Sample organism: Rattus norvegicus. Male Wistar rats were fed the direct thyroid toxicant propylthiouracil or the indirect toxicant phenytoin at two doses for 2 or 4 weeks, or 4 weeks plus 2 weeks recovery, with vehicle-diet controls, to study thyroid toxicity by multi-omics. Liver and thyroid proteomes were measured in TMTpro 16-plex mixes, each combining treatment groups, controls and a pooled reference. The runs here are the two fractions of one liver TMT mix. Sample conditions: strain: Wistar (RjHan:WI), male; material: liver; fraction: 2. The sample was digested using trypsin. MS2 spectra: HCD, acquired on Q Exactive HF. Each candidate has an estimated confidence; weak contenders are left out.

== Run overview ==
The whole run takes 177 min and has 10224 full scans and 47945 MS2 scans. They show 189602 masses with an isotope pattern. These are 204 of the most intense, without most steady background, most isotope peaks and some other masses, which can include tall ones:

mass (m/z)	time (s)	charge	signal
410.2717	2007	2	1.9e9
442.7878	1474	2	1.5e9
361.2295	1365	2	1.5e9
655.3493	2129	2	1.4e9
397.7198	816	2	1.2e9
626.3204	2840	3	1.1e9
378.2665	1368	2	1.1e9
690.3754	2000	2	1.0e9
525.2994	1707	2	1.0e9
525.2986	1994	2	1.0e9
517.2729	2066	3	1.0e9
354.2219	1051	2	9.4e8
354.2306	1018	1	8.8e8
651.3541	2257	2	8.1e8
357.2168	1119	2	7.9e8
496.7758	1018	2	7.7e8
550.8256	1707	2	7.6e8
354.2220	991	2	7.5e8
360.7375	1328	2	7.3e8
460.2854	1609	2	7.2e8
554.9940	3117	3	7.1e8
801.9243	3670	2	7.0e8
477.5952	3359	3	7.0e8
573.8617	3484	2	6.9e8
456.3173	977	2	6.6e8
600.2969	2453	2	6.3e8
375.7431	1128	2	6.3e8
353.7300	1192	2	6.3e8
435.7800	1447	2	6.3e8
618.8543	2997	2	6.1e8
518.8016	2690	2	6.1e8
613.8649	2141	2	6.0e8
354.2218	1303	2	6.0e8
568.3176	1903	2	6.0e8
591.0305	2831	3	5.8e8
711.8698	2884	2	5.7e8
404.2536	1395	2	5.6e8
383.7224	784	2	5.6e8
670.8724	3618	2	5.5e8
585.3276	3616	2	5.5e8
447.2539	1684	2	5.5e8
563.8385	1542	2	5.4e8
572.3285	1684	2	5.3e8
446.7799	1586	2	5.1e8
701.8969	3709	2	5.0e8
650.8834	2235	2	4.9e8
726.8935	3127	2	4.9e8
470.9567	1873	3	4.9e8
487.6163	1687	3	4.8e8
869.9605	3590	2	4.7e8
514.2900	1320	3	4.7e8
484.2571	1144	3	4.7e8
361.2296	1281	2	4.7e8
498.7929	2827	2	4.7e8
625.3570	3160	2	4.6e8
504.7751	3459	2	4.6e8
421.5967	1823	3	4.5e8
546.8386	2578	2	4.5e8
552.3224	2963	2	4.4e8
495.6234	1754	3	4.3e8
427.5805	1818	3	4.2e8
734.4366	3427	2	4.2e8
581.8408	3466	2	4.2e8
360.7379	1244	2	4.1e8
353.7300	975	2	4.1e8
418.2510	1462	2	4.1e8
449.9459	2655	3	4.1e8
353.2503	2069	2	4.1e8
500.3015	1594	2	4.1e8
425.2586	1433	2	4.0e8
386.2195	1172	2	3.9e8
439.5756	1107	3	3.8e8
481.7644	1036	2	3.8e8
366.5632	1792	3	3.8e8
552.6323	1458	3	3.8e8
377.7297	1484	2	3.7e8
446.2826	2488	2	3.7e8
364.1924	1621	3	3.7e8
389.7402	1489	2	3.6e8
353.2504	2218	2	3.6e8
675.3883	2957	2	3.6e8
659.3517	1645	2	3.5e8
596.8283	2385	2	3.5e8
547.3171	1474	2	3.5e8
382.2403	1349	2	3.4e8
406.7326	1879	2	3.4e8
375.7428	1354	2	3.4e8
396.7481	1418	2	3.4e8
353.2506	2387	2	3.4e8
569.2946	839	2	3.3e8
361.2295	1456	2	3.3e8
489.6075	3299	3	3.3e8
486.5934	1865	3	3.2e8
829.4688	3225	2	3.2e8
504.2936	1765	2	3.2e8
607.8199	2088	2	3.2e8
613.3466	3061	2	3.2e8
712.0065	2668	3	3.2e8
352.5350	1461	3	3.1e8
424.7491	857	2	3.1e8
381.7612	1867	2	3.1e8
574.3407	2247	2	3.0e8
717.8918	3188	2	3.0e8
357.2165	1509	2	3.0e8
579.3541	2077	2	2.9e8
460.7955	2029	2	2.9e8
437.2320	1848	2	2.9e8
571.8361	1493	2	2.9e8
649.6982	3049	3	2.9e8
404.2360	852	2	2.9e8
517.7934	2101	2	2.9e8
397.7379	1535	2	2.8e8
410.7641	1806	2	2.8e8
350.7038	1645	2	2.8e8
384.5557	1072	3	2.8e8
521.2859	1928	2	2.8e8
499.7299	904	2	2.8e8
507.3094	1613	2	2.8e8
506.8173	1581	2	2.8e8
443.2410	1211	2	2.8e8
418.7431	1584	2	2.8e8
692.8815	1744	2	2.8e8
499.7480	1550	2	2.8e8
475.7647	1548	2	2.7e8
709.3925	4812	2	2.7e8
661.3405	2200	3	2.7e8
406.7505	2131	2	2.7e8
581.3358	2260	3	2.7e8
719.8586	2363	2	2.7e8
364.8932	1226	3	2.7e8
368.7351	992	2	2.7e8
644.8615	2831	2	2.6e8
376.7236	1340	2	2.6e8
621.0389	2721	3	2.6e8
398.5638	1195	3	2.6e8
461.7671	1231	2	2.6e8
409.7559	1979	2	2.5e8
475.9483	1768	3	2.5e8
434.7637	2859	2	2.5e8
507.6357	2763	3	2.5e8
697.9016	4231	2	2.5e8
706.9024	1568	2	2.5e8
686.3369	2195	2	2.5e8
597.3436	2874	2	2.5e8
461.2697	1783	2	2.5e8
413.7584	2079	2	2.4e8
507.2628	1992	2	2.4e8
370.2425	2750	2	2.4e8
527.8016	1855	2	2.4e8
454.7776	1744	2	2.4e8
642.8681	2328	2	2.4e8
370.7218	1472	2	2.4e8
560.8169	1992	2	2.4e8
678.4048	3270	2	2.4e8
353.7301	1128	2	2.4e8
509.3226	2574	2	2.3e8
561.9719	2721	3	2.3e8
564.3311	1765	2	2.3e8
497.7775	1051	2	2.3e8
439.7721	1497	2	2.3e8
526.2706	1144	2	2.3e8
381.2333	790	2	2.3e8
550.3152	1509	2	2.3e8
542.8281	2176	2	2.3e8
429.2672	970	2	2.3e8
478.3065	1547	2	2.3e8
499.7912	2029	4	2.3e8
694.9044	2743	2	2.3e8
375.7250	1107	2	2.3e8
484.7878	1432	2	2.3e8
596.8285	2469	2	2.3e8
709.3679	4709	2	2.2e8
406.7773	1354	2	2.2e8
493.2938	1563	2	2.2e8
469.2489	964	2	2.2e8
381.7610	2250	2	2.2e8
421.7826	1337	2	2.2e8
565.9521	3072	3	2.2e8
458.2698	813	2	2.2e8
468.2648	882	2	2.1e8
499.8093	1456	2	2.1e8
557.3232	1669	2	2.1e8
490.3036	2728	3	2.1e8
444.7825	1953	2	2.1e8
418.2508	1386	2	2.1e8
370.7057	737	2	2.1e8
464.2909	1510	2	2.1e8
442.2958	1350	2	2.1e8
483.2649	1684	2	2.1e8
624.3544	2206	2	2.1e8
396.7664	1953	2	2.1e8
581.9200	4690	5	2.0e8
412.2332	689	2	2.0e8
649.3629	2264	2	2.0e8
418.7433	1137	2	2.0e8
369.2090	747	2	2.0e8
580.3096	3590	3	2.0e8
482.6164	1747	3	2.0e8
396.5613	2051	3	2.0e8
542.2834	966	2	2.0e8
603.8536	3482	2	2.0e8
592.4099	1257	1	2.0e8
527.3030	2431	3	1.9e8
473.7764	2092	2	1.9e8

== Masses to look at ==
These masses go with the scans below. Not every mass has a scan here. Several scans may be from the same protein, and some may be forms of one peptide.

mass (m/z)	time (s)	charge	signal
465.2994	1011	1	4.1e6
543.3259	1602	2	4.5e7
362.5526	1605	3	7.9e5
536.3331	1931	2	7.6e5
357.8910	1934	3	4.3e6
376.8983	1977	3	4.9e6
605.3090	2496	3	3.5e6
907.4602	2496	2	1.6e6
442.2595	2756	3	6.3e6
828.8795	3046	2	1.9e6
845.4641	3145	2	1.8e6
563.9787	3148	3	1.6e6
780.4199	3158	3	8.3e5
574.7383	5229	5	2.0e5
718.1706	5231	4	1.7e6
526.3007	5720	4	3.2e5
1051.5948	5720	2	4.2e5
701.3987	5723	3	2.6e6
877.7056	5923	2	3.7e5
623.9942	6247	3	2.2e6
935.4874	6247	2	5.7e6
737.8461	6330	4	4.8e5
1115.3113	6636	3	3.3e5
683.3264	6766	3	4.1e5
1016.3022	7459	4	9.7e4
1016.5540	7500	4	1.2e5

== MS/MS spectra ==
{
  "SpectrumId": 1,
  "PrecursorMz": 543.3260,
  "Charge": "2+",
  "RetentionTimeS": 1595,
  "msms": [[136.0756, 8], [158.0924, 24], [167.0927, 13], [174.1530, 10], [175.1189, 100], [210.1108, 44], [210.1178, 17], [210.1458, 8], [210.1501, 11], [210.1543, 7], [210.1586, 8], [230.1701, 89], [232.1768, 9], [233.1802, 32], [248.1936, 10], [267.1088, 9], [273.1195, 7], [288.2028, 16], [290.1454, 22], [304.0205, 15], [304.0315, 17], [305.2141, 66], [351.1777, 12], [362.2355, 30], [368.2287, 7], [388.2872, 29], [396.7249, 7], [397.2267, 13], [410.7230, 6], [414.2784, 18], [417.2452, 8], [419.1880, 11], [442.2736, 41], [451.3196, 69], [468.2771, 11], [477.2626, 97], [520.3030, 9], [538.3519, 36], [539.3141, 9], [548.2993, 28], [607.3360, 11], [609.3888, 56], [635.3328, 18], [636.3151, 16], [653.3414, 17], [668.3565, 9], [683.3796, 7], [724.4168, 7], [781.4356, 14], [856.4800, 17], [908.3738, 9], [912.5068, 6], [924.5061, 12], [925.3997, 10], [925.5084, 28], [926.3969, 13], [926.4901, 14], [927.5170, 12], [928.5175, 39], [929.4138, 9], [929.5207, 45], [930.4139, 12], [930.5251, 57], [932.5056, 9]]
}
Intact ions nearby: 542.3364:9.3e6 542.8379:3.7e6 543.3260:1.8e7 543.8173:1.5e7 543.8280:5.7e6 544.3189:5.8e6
Candidate: (+304.21)-GDALHLR
Confidence: 0.90
Explained peaks:
y(1)-NH3 158.0924
y(1) 175.1189
y(2) 288.2028
whole tag 305.2141
b(1) 362.2355
b(2) 477.2626
a(3) 520.3030
b(3) 548.2993
y(5) 609.3888
y(6) 724.4168

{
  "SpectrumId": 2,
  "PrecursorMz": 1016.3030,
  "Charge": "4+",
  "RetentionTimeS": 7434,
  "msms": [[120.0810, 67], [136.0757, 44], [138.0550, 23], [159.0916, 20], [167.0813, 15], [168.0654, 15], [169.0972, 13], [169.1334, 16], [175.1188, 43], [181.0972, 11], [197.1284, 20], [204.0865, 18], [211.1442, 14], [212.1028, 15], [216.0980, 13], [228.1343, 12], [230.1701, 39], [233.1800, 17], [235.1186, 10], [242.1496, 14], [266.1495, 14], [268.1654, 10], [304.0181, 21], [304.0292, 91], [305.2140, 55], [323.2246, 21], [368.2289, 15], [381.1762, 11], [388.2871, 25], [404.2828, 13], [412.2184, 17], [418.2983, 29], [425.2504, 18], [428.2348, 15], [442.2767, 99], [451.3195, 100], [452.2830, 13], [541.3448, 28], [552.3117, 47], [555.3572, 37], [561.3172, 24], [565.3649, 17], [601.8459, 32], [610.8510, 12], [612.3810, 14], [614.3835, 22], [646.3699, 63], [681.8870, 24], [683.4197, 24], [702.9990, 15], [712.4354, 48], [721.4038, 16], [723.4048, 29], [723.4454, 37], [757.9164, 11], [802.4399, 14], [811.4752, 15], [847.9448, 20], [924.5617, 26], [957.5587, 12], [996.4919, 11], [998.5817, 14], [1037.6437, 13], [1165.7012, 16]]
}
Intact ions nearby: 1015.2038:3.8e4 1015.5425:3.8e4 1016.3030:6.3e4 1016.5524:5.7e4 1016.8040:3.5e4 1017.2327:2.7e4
Candidate: (+304.21)-LHPAPEATVAATC(+57.02)AFPSVQAAVDSTVQILQAAVPVAR isolated at M+1
Confidence: 0.90
Explained peaks:
imm F 120.0810
int(PA) 169.0972
int(VP-CO) 169.1334
y(1) 175.1188
int(VP) 197.1284
int(VQ) 228.1343
int(HP) 235.1186
int(QI) 242.1496
int(PAP) 266.1495
int(AVP) 268.1654
whole tag 305.2140
int(PSVQ) 412.2184
b(1) 418.2983
y(4)-NH3 425.2504
y(4) 442.2767
y(5) 541.3448
b(8)-H2O++ 552.3117
b(2) 555.3572
b(8)++ 561.3172
b(9)-H2O++ 601.8459
b(9)++ 610.8510
y(6) 612.3810
b(10)++ 646.3699
b(11)++ 681.8870
y(7) 683.4197
b(12)-H2O++ 723.4048
b(4) 723.4454
y(8) 811.4752
b(14)++ 847.9448
y(9) 924.5617
y(10) 1037.6437
y(11) 1165.7012

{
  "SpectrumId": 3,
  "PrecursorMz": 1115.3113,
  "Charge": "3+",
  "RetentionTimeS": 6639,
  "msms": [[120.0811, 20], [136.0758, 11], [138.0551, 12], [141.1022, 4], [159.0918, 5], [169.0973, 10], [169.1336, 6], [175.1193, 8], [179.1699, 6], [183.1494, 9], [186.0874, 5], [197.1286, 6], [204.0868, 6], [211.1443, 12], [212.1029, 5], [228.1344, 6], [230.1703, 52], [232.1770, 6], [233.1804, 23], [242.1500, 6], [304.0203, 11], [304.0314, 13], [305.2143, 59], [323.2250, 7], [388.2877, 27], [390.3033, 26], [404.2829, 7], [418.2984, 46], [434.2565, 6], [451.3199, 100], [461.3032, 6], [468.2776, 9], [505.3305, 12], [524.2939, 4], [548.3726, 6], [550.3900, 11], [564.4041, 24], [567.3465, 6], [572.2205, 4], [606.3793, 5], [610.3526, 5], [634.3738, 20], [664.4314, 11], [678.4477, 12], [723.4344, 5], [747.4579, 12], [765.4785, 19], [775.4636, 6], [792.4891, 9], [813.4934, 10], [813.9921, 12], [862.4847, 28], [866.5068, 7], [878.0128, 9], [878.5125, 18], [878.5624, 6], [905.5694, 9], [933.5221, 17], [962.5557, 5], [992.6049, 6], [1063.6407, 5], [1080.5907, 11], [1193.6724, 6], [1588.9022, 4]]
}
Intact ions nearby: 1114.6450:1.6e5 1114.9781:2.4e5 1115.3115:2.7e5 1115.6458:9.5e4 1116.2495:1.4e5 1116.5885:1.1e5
Candidate: no reliable match

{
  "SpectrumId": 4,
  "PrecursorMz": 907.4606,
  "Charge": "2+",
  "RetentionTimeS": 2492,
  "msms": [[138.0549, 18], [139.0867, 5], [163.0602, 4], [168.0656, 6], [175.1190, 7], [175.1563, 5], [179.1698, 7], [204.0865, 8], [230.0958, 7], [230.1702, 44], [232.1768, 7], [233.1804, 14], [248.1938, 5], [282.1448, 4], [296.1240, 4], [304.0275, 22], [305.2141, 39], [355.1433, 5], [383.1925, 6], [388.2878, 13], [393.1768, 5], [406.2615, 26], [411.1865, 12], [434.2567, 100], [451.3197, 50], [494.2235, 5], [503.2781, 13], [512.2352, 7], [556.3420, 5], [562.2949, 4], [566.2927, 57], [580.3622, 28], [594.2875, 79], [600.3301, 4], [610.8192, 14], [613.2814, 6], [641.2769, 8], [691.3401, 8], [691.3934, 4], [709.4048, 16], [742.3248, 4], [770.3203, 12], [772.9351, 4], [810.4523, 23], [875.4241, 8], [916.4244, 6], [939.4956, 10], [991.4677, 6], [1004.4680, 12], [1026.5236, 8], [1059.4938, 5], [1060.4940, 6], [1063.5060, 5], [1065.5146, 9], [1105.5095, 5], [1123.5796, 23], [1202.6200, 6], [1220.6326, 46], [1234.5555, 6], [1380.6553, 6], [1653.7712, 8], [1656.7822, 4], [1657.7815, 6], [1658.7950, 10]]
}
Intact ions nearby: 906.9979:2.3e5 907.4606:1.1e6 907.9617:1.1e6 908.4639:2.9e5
Candidate: (+304.21)-EC(+57.02)PPSETEEK(+304.21)
Confidence: 0.99
Explained peaks:
int(PPS) 282.1448
whole tag 305.2141
int(C(+57.02)PP) 355.1433
a(1) 406.2615
int(PPSE) 411.1865
b(1) 434.2567
y(1) 451.3197
int(PPSET) 512.2352
y(7)++ 562.2949
a(2) 566.2927
y(2) 580.3622
b(2) 594.2875
y(8)++ 610.8192
int(PPSETE) 641.2769
b(3) 691.3401
y(3)-H2O 691.3934
y(3) 709.4048
y(4) 810.4523
b(5) 875.4241
y(5) 939.4956
b(6) 1004.4680
y(6) 1026.5236
b(7) 1105.5095
y(7) 1123.5796
y(8)-H2O 1202.6200
y(8) 1220.6326
b(8) 1234.5555
y(9) 1380.6553

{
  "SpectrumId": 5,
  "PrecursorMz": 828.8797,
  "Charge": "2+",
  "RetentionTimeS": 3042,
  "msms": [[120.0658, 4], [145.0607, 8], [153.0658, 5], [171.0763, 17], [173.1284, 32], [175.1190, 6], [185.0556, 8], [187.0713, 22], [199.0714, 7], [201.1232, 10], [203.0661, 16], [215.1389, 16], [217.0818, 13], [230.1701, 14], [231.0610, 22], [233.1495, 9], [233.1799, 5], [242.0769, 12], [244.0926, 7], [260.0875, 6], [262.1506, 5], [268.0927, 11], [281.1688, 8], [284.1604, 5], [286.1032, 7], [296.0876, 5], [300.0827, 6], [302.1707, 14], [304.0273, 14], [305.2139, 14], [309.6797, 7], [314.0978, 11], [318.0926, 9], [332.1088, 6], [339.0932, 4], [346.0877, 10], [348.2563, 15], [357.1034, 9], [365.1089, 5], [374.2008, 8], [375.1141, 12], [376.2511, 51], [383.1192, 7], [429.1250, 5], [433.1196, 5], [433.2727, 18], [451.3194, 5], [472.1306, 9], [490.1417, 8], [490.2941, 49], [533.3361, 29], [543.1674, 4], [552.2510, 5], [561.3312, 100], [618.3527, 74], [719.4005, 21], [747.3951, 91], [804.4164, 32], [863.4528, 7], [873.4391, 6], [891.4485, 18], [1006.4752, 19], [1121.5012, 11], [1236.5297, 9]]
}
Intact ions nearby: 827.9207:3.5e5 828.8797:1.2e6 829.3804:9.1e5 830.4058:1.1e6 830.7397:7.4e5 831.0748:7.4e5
Candidate: (+304.21)-AGGAGEGSDDDTSLT
Confidence: 0.99
Explained peaks:
y(1) 120.0658
int(GS) 145.0607
int(SL-CO) 173.1284
int(SD-H2O) 185.0556
int(GE) 187.0713
int(DT-H2O) 199.0714
int(SL) 201.1232
int(SD) 203.0661
y(2)-H2O 215.1389
int(DT) 217.0818
int(DD) 231.0610
y(2) 233.1495
int(GSD-H2O) 242.0769
int(GEG) 244.0926
int(GSD) 260.0875
int(SDD-H2O) 300.0827
y(3)-H2O 302.1707
whole tag 305.2139
int(DDT-H2O) 314.0978
int(SDD) 318.0926
int(DDT) 332.1088
int(DDD) 346.0877
a(1) 348.2563
int(GSDD) 375.1141
b(1) 376.2511
int(SDDD) 433.1196
b(2) 433.2727
b(3) 490.2941
a(4) 533.3361
b(4) 561.3312
b(5) 618.3527
a(6) 719.4005
b(6) 747.3951
b(7) 804.4164
a(8) 863.4528
b(8)-H2O 873.4391
b(8) 891.4485
b(9) 1006.4752
b(10) 1121.5012
b(11) 1236.5297

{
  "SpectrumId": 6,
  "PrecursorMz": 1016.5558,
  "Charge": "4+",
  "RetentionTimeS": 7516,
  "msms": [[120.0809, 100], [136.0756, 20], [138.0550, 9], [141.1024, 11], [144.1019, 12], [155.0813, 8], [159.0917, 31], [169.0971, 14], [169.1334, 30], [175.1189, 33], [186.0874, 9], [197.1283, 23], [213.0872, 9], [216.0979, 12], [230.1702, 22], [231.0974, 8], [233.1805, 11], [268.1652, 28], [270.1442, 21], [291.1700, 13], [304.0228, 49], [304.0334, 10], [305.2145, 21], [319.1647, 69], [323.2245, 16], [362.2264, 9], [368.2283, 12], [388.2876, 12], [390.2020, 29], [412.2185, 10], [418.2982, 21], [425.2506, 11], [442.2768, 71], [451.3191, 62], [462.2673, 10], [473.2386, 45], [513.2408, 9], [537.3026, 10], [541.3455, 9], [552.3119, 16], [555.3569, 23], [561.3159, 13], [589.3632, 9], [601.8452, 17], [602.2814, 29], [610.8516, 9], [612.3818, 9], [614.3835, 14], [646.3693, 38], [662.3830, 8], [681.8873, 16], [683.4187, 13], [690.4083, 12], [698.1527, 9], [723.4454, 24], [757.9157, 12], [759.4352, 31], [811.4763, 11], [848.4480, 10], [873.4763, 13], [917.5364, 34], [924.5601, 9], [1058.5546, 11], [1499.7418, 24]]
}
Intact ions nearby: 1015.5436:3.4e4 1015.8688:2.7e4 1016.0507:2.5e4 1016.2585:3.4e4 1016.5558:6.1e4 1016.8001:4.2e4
Candidate: (+304.21)-LHPAPEATVAATC(+57.02)AFPSVQAAVDSTVQILQAAVPVAR isolated at M+2
Confidence: 0.90
Explained peaks:
imm F 120.0809
y(1) 175.1189
int(AVP) 268.1652
whole tag 305.2145
b(4)++ 362.2264
int(PSVQ) 412.2185
b(1) 418.2982
y(4)-NH3 425.2506
y(4) 442.2768
y(5) 541.3455
b(8)-H2O++ 552.3119
b(2) 555.3569
b(8)++ 561.3159
b(9)-H2O++ 601.8452
b(9)++ 610.8516
y(6) 612.3818
b(10)++ 646.3693
b(11)++ 681.8873
y(7) 683.4187
b(4) 723.4454
y(8) 811.4763
y(9) 924.5601

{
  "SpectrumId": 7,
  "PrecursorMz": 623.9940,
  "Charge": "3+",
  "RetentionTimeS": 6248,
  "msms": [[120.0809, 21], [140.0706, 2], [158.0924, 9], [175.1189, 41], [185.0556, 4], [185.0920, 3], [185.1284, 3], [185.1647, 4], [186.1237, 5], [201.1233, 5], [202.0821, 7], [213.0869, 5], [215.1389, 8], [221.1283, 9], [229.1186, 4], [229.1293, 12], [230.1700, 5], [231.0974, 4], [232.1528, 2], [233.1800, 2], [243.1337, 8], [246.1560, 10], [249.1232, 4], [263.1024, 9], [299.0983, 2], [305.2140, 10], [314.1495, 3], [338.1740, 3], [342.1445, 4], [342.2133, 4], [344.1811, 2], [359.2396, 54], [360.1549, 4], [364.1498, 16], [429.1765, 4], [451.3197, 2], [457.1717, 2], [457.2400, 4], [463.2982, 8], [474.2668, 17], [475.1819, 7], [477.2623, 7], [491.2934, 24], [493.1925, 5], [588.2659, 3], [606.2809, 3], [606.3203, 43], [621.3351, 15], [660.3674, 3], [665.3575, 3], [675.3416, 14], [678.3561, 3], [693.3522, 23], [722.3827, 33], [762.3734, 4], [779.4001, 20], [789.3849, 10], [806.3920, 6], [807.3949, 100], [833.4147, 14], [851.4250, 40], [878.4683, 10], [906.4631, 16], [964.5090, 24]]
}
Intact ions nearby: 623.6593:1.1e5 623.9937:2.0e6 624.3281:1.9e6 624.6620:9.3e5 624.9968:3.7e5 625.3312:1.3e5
Candidate: (+304.21)-WDSNVIETFDIAR
Confidence: 0.99
Explained peaks:
imm F 120.0809
y(1)-NH3 158.0924
y(1) 175.1189
int(IA) 185.1284
int(DI-CO) 201.1233
int(SN) 202.0821
int(ET-H2O) 213.0869
int(IE-CO) 215.1389
int(TF-CO) 221.1283
int(DI) 229.1186
y(2)-NH3 229.1293
int(ET) 231.0974
int(IE) 243.1337
y(2) 246.1560
int(TF) 249.1232
int(FD) 263.1024
whole tag 305.2140
y(3)-NH3 342.2133
int(IET) 344.1811
y(3) 359.2396
int(TFD) 364.1498
y(4)-NH3 457.2400
a(1) 463.2982
y(4) 474.2668
b(1) 491.2934
int(ETFD) 493.1925
b(2) 606.3203
y(5) 621.3351
a(3) 665.3575
b(3)-H2O 675.3416
b(3) 693.3522
y(6) 722.3827
a(4) 779.4001
b(4)-H2O 789.3849
b(4) 807.3949
y(7)-H2O 833.4147
y(7) 851.4250
a(5) 878.4683
b(5) 906.4631
y(8) 964.5090

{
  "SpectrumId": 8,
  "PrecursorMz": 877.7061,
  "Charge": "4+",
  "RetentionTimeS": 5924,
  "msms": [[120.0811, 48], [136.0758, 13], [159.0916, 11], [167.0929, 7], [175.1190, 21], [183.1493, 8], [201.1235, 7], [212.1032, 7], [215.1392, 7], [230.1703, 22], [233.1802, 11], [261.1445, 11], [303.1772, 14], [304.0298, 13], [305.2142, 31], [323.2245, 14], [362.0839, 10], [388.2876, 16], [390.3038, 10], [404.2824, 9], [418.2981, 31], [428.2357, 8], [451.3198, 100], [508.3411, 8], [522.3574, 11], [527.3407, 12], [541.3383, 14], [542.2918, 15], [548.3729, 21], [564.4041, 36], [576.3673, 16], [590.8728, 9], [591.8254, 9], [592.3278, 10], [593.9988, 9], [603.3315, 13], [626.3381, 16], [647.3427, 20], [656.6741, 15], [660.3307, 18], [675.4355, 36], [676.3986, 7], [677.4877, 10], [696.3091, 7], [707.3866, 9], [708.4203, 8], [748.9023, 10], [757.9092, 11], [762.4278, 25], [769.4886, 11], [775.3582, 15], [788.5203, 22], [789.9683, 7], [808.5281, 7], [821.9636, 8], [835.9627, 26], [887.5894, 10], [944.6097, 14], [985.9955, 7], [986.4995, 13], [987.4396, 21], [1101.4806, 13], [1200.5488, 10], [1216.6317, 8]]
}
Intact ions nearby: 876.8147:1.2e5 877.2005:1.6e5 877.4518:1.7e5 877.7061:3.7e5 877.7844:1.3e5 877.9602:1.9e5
Candidate: (+304.21)-LTGVIVGHVGDGNFHC(+57.02)ILLVNPDDVEEQR isolated at M+1
Confidence: 0.99
Explained peaks:
imm F 120.0811
y(1) 175.1190
int(NP) 212.1032
y(2) 303.1772
whole tag 305.2142
a(1) 390.3038
b(1) 418.2981
b(8)++ 541.3383
a(3) 548.3729
b(3) 576.3673
b(9)++ 590.8728
b(15)+++ 603.3315
b(16)+++ 656.6741
y(5) 660.3307
b(4) 675.4355
b(13)++ 762.4278
y(6) 775.3582
b(5) 788.5203
b(14)++ 835.9627
b(6) 887.5894
b(7) 944.6097
y(8) 987.4396
y(9) 1101.4806
y(10) 1200.5488

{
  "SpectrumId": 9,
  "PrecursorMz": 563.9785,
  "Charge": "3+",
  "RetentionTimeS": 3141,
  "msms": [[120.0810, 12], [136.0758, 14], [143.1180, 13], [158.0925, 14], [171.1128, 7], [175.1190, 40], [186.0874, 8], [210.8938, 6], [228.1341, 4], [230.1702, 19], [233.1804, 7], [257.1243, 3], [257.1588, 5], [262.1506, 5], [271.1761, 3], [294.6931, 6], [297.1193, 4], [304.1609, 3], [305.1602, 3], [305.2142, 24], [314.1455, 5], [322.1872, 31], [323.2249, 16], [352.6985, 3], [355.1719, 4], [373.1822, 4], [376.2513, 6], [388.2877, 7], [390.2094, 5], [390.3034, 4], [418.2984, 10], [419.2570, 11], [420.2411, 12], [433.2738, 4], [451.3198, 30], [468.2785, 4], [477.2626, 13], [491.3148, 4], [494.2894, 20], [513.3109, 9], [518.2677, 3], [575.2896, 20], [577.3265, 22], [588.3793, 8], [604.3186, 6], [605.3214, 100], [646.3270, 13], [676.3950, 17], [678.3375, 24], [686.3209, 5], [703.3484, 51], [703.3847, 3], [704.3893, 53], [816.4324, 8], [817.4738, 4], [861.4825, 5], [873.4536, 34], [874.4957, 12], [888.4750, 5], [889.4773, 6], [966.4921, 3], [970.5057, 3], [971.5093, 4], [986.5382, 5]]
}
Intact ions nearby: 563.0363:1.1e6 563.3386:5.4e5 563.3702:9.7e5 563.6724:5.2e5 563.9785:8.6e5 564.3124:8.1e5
Candidate: (+304.21)-DGQVIGIGAGQQSR
Confidence: 0.99
Explained peaks:
int(IG-CO) 143.1180
y(1)-NH3 158.0925
int(IG) 171.1128
y(1) 175.1190
int(GQ) 186.0874
int(QV) 228.1341
int(QQ) 257.1243
y(2) 262.1506
whole tag 305.2142
int(GQQ) 314.1455
y(3)-NH3 373.1822
y(3) 390.2094
b(1) 420.2411
b(2) 477.2626
y(4) 518.2677
y(5) 575.2896
a(3) 577.3265
b(3) 605.3214
y(6) 646.3270
a(4) 676.3950
y(7)-NH3 686.3209
y(7) 703.3484
b(4) 704.3893
y(8) 816.4324
b(5) 817.4738
y(9) 873.4536
b(6) 874.4957
y(10) 986.5382

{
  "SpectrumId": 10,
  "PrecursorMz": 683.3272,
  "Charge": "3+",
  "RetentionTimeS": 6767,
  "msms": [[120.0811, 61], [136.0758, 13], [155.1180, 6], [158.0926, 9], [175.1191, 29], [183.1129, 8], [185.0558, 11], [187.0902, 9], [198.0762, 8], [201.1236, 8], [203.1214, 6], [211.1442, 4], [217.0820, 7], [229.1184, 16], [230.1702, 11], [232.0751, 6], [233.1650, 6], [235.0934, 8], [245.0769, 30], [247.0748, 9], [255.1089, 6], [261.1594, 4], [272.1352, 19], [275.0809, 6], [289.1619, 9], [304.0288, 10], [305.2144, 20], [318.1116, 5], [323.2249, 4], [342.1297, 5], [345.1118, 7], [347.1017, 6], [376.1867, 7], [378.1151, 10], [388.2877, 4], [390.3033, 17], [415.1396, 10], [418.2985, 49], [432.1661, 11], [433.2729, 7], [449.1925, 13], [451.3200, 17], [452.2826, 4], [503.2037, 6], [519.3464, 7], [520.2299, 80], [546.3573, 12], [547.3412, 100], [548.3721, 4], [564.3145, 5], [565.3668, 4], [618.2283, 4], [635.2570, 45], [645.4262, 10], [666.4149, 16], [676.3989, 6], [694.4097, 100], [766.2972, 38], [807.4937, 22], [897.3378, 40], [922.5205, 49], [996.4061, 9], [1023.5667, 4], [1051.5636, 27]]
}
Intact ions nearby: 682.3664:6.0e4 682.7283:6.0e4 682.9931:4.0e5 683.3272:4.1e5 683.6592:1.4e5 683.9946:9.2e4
Candidate: (+304.21)-IEFLDEVMMDAC(+57.02)NR isolated at M+1
Confidence: 0.99
Explained peaks:
imm F 120.0811
y(1)-NH3 158.0926
y(1) 175.1191
int(LD-CO) 201.1236
int(DE-CO) 217.0820
int(LD) 229.1184
int(AC(+57.02)) 232.0751
int(FL-CO) 233.1650
int(DE) 245.0769
int(MD) 247.0748
int(FL) 261.1594
y(2)-NH3 272.1352
int(C(+57.02)N) 275.0809
y(2) 289.1619
whole tag 305.2144
int(MDA) 318.1116
int(DAC(+57.02)) 347.1017
int(FLD) 376.1867
int(MMD) 378.1151
a(1) 390.3033
b(1) 418.2985
y(3)-NH3 432.1661
y(3) 449.1925
y(4)-NH3 503.2037
a(2) 519.3464
y(4) 520.2299
b(2) 547.3412
y(5)-NH3 618.2283
y(5) 635.2570
a(3) 666.4149
b(3)-H2O 676.3989
b(3) 694.4097
y(6) 766.2972
b(4) 807.4937
y(7) 897.3378
b(5) 922.5205
y(8) 996.4061
a(6) 1023.5667
b(6) 1051.5636

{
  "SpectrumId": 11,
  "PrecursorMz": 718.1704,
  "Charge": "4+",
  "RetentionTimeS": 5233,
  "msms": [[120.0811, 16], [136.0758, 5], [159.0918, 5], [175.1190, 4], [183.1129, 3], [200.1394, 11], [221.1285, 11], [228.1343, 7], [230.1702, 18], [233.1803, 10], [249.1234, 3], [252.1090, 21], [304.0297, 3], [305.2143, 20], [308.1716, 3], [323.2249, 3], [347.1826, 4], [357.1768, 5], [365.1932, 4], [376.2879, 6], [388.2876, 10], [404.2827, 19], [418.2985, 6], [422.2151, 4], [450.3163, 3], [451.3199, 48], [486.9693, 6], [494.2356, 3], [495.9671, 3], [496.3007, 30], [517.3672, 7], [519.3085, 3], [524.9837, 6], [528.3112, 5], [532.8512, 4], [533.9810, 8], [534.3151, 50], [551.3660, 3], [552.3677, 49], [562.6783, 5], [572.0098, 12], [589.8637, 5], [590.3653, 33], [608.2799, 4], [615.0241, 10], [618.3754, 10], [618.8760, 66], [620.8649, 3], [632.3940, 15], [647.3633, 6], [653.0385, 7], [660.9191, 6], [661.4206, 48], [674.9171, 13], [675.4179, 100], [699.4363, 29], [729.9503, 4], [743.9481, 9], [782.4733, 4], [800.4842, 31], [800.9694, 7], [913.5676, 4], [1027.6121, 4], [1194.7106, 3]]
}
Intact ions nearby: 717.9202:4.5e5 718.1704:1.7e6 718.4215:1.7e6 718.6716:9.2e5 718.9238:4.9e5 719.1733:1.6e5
Candidate: (+304.21)-VIDK(+304.21)DGIHNLENITFTK(+304.21)
Confidence: 0.99
Explained peaks:
imm F 120.0811
int(NL-CO) 200.1394
int(TF-CO) 221.1285
int(NL) 228.1343
int(TF) 249.1234
int(HN) 252.1090
whole tag 305.2143
int(GIH) 308.1716
int(NLE) 357.1768
int(IHN) 365.1932
a(1) 376.2879
b(1) 404.2827
int(GIHN) 422.2151
y(1) 451.3199
int(HNLE) 494.2356
b(8)+++ 496.3007
b(2) 517.3672
b(4)++ 532.8512
b(9)+++ 534.3151
y(2) 552.3677
b(10)+++ 572.0098
b(5)++ 590.3653
b(11)+++ 615.0241
b(6)++ 618.8760
b(3) 632.3940
b(12)+++ 653.0385
int(IDK(+304.21)) 661.4206
b(7)++ 675.4179
y(3) 699.4363
b(8)++ 743.9481
y(4)-H2O 782.4733
y(4) 800.4842
b(9)++ 800.9694
y(5) 913.5676
y(6) 1027.6121

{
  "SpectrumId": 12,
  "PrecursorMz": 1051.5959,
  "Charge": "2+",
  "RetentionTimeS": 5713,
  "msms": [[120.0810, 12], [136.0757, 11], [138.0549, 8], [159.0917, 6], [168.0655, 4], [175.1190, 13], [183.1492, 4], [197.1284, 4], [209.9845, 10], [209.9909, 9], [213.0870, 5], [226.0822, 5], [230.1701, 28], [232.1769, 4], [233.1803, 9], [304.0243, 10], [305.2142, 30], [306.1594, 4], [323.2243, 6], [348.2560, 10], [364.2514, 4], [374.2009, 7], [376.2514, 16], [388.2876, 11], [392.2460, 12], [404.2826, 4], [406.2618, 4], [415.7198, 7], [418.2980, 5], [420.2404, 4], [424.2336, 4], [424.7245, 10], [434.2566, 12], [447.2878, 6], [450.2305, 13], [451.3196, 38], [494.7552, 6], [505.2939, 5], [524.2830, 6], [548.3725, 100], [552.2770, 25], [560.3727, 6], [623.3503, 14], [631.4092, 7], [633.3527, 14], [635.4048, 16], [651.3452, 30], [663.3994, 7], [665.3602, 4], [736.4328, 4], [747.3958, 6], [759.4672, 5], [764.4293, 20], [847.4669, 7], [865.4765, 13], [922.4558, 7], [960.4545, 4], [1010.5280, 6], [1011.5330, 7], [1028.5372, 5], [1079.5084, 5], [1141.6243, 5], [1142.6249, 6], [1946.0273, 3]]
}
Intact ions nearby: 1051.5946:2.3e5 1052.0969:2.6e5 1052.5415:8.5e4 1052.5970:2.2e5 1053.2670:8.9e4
Candidate: (+304.21)-SC(+57.02)VITYLAQVDPK(+304.21)
Confidence: 0.99
Explained peaks:
imm Y 136.0757
int(DP) 213.0870
whole tag 305.2142
a(1) 364.2514
b(1) 392.2460
y(1) 451.3196
a(2) 524.2830
y(2) 548.3725
b(2) 552.2770
a(3) 623.3503
b(3) 651.3452
y(3) 663.3994
a(4) 736.4328
b(4) 764.4293
b(5)-H2O 847.4669
b(5) 865.4765
b(6)-H2O 1010.5280
b(6)-H2O M+1 1011.5330
b(6) 1028.5372
b(7) 1141.6243
b(7) M+1 1142.6249

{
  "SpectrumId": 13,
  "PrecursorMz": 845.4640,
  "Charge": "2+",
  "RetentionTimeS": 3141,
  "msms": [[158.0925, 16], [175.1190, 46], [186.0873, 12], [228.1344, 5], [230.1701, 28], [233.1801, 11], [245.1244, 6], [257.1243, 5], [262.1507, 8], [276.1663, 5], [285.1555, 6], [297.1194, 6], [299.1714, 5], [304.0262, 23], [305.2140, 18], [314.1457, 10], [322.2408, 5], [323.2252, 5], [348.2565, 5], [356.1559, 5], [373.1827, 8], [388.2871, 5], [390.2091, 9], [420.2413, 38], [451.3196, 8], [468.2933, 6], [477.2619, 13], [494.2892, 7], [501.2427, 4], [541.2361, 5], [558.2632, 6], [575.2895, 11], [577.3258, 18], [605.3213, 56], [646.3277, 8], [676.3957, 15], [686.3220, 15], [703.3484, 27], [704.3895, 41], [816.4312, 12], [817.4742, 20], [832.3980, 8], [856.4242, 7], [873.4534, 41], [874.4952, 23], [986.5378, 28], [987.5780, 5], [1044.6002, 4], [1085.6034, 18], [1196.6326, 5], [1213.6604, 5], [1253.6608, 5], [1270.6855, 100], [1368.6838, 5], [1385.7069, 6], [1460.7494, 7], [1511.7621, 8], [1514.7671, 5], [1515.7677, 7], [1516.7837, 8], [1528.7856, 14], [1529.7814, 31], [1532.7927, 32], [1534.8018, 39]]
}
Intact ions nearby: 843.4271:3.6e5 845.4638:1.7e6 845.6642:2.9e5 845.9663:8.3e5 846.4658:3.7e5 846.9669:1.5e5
Same neutral mass as scan 9, at another charge and at about the same time. Recurring here: scan 9's y(2), y(3), y(5), y(6), y(7), y(8), y(9) and y(10).
Candidate: (+304.21)-DGQVIGIGAGQQSR
Confidence: 0.99
Explained peaks:
y(1)-NH3 158.0925
y(1) 175.1190
int(GQ) 186.0873
int(QV) 228.1344
y(2)-NH3 245.1244
int(QQ) 257.1243
y(2) 262.1507
int(GQV) 285.1555
int(GIGA) 299.1714
whole tag 305.2140
int(GQQ) 314.1457
y(3)-NH3 373.1827
y(3) 390.2091
b(1) 420.2413
b(2) 477.2619
y(4)-NH3 501.2427
y(5)-NH3 558.2632
y(5) 575.2895
a(3) 577.3258
b(3) 605.3213
y(6) 646.3277
a(4) 676.3957
y(7)-NH3 686.3220
y(7) 703.3484
b(4) 704.3895
y(8) 816.4312
b(5) 817.4742
y(9)-NH3 856.4242
y(9) 873.4534
b(6) 874.4952
y(10) 986.5378
b(7) 987.5780
b(8) 1044.6002
y(11) 1085.6034
y(12)-NH3 1196.6326
y(12) 1213.6604
y(13)-NH3 1253.6608
y(13) 1270.6855

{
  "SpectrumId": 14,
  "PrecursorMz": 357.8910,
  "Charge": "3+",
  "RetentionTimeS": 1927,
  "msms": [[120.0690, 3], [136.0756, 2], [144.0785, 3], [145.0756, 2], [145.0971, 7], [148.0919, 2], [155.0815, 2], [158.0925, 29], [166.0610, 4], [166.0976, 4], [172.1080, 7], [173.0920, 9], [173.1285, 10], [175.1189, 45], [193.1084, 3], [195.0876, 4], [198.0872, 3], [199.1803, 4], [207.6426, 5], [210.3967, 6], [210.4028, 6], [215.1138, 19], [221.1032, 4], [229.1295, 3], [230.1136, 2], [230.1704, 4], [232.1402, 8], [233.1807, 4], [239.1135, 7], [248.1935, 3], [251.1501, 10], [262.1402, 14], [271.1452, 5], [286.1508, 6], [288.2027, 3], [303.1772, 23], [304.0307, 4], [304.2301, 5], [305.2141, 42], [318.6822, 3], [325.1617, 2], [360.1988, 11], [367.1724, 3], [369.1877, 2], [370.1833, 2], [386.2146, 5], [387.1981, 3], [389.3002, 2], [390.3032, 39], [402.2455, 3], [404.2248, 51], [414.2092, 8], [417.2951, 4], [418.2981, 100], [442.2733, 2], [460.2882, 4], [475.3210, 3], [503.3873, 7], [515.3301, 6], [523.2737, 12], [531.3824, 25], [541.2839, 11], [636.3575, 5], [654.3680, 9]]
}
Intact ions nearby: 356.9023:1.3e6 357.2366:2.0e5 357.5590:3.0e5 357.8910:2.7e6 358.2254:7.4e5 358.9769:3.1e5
Candidate: (+304.21)-LLHTAGR
Confidence: 0.98
Explained peaks:
int(TA-CO) 145.0971
int(TA-H2O) 155.0815
y(1)-NH3 158.0925
int(TA) 173.0920
y(1) 175.1189
y(2)-NH3 215.1138
int(HT-H2O) 221.1032
int(TAG) 230.1136
y(2) 232.1402
int(HT) 239.1135
int(LH) 251.1501
y(5)-H2O++ 262.1402
y(5)++ 271.1452
y(3)-NH3 286.1508
y(3) 303.1772
whole tag 305.2141
y(6)-H2O++ 318.6822
int(HTAG) 367.1724
y(4)-H2O 386.2146
y(4)-NH3 387.1981
a(1) 390.3032
y(4) 404.2248
b(1) 418.2981
a(2) 503.3873
y(5)-H2O 523.2737
b(2) 531.3824
y(5) 541.2839
y(6)-H2O 636.3575
y(6) 654.3680

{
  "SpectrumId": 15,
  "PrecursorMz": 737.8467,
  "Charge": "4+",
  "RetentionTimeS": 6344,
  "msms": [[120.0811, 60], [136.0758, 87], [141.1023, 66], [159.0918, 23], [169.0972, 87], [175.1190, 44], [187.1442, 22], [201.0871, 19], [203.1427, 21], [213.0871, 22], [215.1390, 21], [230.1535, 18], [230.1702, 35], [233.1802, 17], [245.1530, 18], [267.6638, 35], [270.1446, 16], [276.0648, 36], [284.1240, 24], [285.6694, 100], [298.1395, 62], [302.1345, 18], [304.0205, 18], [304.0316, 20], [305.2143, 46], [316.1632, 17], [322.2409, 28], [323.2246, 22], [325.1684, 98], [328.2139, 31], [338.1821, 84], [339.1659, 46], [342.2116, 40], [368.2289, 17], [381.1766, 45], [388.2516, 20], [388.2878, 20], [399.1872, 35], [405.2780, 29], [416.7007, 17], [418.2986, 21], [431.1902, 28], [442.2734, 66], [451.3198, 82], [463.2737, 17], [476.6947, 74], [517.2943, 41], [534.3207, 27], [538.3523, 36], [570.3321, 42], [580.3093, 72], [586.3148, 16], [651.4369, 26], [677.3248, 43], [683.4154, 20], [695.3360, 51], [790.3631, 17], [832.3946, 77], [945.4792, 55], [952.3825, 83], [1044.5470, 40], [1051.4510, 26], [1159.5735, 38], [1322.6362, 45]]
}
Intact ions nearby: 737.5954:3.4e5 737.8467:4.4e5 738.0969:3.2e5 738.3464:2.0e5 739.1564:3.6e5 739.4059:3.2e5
Candidate: (+304.21)-M(+15.99)EC(+57.02)C(+57.02)DVPAETLYDVLHDIEYR
Confidence: 0.90
Explained peaks:
imm Y 136.0758
y(1) 175.1190
int(AET-H2O) 284.1240
int(PAE) 298.1395
int(AET) 302.1345
whole tag 305.2143
y(2) 338.1821
y(5)-H2O++ 339.1659
int(PAET) 399.1872
y(6)++ 416.7007
b(2)-CH4SO 517.2943
y(4) 580.3093
y(5)-H2O 677.3248
y(5) 695.3360
y(6) 832.3946
y(7) 945.4792
b(5)-CH4SO 952.3825
y(8) 1044.5470
b(6)-CH4SO 1051.4510
y(9) 1159.5735
y(10) 1322.6362

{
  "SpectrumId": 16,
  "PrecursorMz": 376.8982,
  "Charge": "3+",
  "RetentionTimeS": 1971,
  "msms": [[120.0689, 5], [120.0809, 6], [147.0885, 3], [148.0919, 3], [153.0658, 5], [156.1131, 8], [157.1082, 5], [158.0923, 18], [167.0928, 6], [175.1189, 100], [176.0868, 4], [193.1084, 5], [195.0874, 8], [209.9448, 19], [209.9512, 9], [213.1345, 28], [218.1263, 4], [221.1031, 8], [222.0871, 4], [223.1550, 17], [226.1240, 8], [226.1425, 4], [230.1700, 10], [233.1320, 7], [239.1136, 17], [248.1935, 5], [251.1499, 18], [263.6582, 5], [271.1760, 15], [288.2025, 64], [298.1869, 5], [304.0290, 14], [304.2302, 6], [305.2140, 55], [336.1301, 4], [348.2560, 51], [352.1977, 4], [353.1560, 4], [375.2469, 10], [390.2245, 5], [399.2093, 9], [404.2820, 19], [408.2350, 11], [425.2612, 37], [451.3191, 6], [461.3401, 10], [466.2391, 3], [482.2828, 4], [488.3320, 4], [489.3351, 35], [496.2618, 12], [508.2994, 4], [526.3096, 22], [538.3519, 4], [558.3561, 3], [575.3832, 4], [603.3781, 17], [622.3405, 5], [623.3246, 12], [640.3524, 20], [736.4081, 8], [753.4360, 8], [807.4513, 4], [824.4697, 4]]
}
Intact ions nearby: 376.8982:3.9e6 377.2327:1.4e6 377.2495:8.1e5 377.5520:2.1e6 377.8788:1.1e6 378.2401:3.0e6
Candidate: (+304.21)-ALNTHLR
Confidence: 0.99
Explained peaks:
y(1)-H2O 157.1082
y(1)-NH3 158.0923
y(1) 175.1189
y(3)++ 213.1345
int(TH-H2O) 221.1031
int(HL-CO) 223.1550
int(TH) 239.1136
int(HL) 251.1499
y(4)++ 263.6582
y(2)-NH3 271.1760
y(2) 288.2025
whole tag 305.2140
a(1) 348.2560
int(THL) 352.1977
int(NTH) 353.1560
y(3)-NH3 408.2350
y(3) 425.2612
a(2) 461.3401
int(LNTH) 466.2391
b(2) 489.3351
y(4)-H2O 508.2994
y(4) 526.3096
a(3) 575.3832
b(3) 603.3781
y(5)-H2O 622.3405
y(5)-NH3 623.3246
y(5) 640.3524
y(6)-NH3 736.4081
y(6) 753.4360

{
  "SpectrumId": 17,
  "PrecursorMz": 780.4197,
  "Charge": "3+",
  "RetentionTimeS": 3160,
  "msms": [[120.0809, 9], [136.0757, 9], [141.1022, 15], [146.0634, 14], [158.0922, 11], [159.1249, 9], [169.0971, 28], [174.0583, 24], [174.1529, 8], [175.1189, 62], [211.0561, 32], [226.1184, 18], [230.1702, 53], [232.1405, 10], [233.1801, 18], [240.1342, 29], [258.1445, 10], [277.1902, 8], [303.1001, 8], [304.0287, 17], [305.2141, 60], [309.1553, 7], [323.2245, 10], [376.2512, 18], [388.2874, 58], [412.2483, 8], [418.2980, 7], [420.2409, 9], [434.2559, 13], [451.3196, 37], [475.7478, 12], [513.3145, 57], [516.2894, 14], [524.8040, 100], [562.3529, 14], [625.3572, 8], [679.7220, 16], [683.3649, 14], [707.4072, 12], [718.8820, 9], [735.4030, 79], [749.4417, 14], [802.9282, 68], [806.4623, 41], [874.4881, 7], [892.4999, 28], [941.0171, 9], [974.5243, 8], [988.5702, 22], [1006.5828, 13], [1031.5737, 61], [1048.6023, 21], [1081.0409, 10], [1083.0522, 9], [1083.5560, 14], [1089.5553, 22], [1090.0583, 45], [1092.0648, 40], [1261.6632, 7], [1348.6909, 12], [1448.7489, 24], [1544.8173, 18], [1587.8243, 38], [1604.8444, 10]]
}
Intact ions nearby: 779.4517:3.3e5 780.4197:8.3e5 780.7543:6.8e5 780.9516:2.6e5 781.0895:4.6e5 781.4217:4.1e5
Candidate: (+42.01)-MEK(+304.21)PAASTEPQGPRPALGR
Confidence: 0.99
Explained peaks:
int(PA-CO) 141.1022
a(1) 146.0634
y(1)-NH3 158.0922
int(PA) 169.0971
b(1) 174.0583
y(1) 175.1189
int(PQ) 226.1184
y(2) 232.1405
int(PAA) 240.1342
b(2) 303.1001
whole tag 305.2141
y(8)++ 412.2483
y(5) 513.3145
y(10)-NH3++ 516.2894
y(10)++ 524.8040
int(EK(+304.21)) 562.3529
y(17)+++ 679.7220
y(13)++ 683.3649
a(3) 707.4072
y(14)++ 718.8820
b(3) 735.4030
y(7)-NH3 749.4417
y(16)++ 802.9282
y(8)-NH3 806.4623
b(6) 974.5243
y(10)-NH3 1031.5737
y(10) 1048.6023
y(12)-NH3 1261.6632
y(13)-NH3 1348.6909
y(16)-NH3 1587.8243
y(16) 1604.8444

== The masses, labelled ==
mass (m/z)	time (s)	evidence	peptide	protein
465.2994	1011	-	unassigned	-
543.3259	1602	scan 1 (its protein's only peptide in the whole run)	(+304.21)-GDALHLR	Adamts16 (rests on one peptide)
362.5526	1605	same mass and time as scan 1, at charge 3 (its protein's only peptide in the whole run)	(+304.21)-GDALHLR	Adamts16 (rests on one peptide)
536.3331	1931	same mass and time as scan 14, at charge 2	(+304.21)-LLHTAGR	Ldhd
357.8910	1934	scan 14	(+304.21)-LLHTAGR	Ldhd
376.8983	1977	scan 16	(+304.21)-ALNTHLR	Ldhd
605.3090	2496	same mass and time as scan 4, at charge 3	(+304.21)-EC(+57.02)PPSETEEK(+304.21)	Mlycd
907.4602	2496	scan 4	(+304.21)-EC(+57.02)PPSETEEK(+304.21)	Mlycd
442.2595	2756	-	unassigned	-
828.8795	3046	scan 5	(+304.21)-AGGAGEGSDDDTSLT	Stard10
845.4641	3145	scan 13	(+304.21)-DGQVIGIGAGQQSR	Atic
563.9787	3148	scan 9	(+304.21)-DGQVIGIGAGQQSR	Atic
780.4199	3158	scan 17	(+42.01)-MEK(+304.21)PAASTEPQGPRPALGR	Stard10
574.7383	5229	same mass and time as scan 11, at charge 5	(+304.21)-VIDK(+304.21)DGIHNLENITFTK(+304.21)	Psmb2
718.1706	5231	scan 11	(+304.21)-VIDK(+304.21)DGIHNLENITFTK(+304.21)	Psmb2
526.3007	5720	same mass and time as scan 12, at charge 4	(+304.21)-SC(+57.02)VITYLAQVDPK(+304.21)	Stard10
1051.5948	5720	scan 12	(+304.21)-SC(+57.02)VITYLAQVDPK(+304.21)	Stard10
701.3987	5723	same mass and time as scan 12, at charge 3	(+304.21)-SC(+57.02)VITYLAQVDPK(+304.21)	Stard10
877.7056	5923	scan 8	(+304.21)-LTGVIVGHVGDGNFHC(+57.02)ILLVNPDDVEEQR isolated at M+1	Ldhd
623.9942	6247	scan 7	(+304.21)-WDSNVIETFDIAR	Stard10
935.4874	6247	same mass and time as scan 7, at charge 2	(+304.21)-WDSNVIETFDIAR	Stard10
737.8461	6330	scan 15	(+304.21)-M(+15.99)EC(+57.02)C(+57.02)DVPAETLYDVLHDIEYR	Stard10
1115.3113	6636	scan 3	unassigned	-
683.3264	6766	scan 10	(+304.21)-IEFLDEVMMDAC(+57.02)NR isolated at M+1	Ldhd
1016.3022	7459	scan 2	(+304.21)-LHPAPEATVAATC(+57.02)AFPSVQAAVDSTVQILQAAVPVAR isolated at M+1	Ldhd
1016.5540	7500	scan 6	(+304.21)-LHPAPEATVAATC(+57.02)AFPSVQAAVDSTVQILQAAVPVAR isolated at M+2	Ldhd

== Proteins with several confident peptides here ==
- Scans 2, 6, 8, 10, 14 and 16: 5 peptides of D-lactate dehydrogenase (cytochrome) (Ldhd, A0ABK0LS46). These scans cover residues 158-164, 215-221, 255-305 and 407-435 of its 500 residues.
- Scans 5, 7, 12, 15 and 17: 5 peptides of StAR-related lipid transfer domain containing 10 (Stard10, Q5BJN1). These scans cover residues 76-94, 147-167, 170-182, 255-267 and 351-365 of its 365 residues.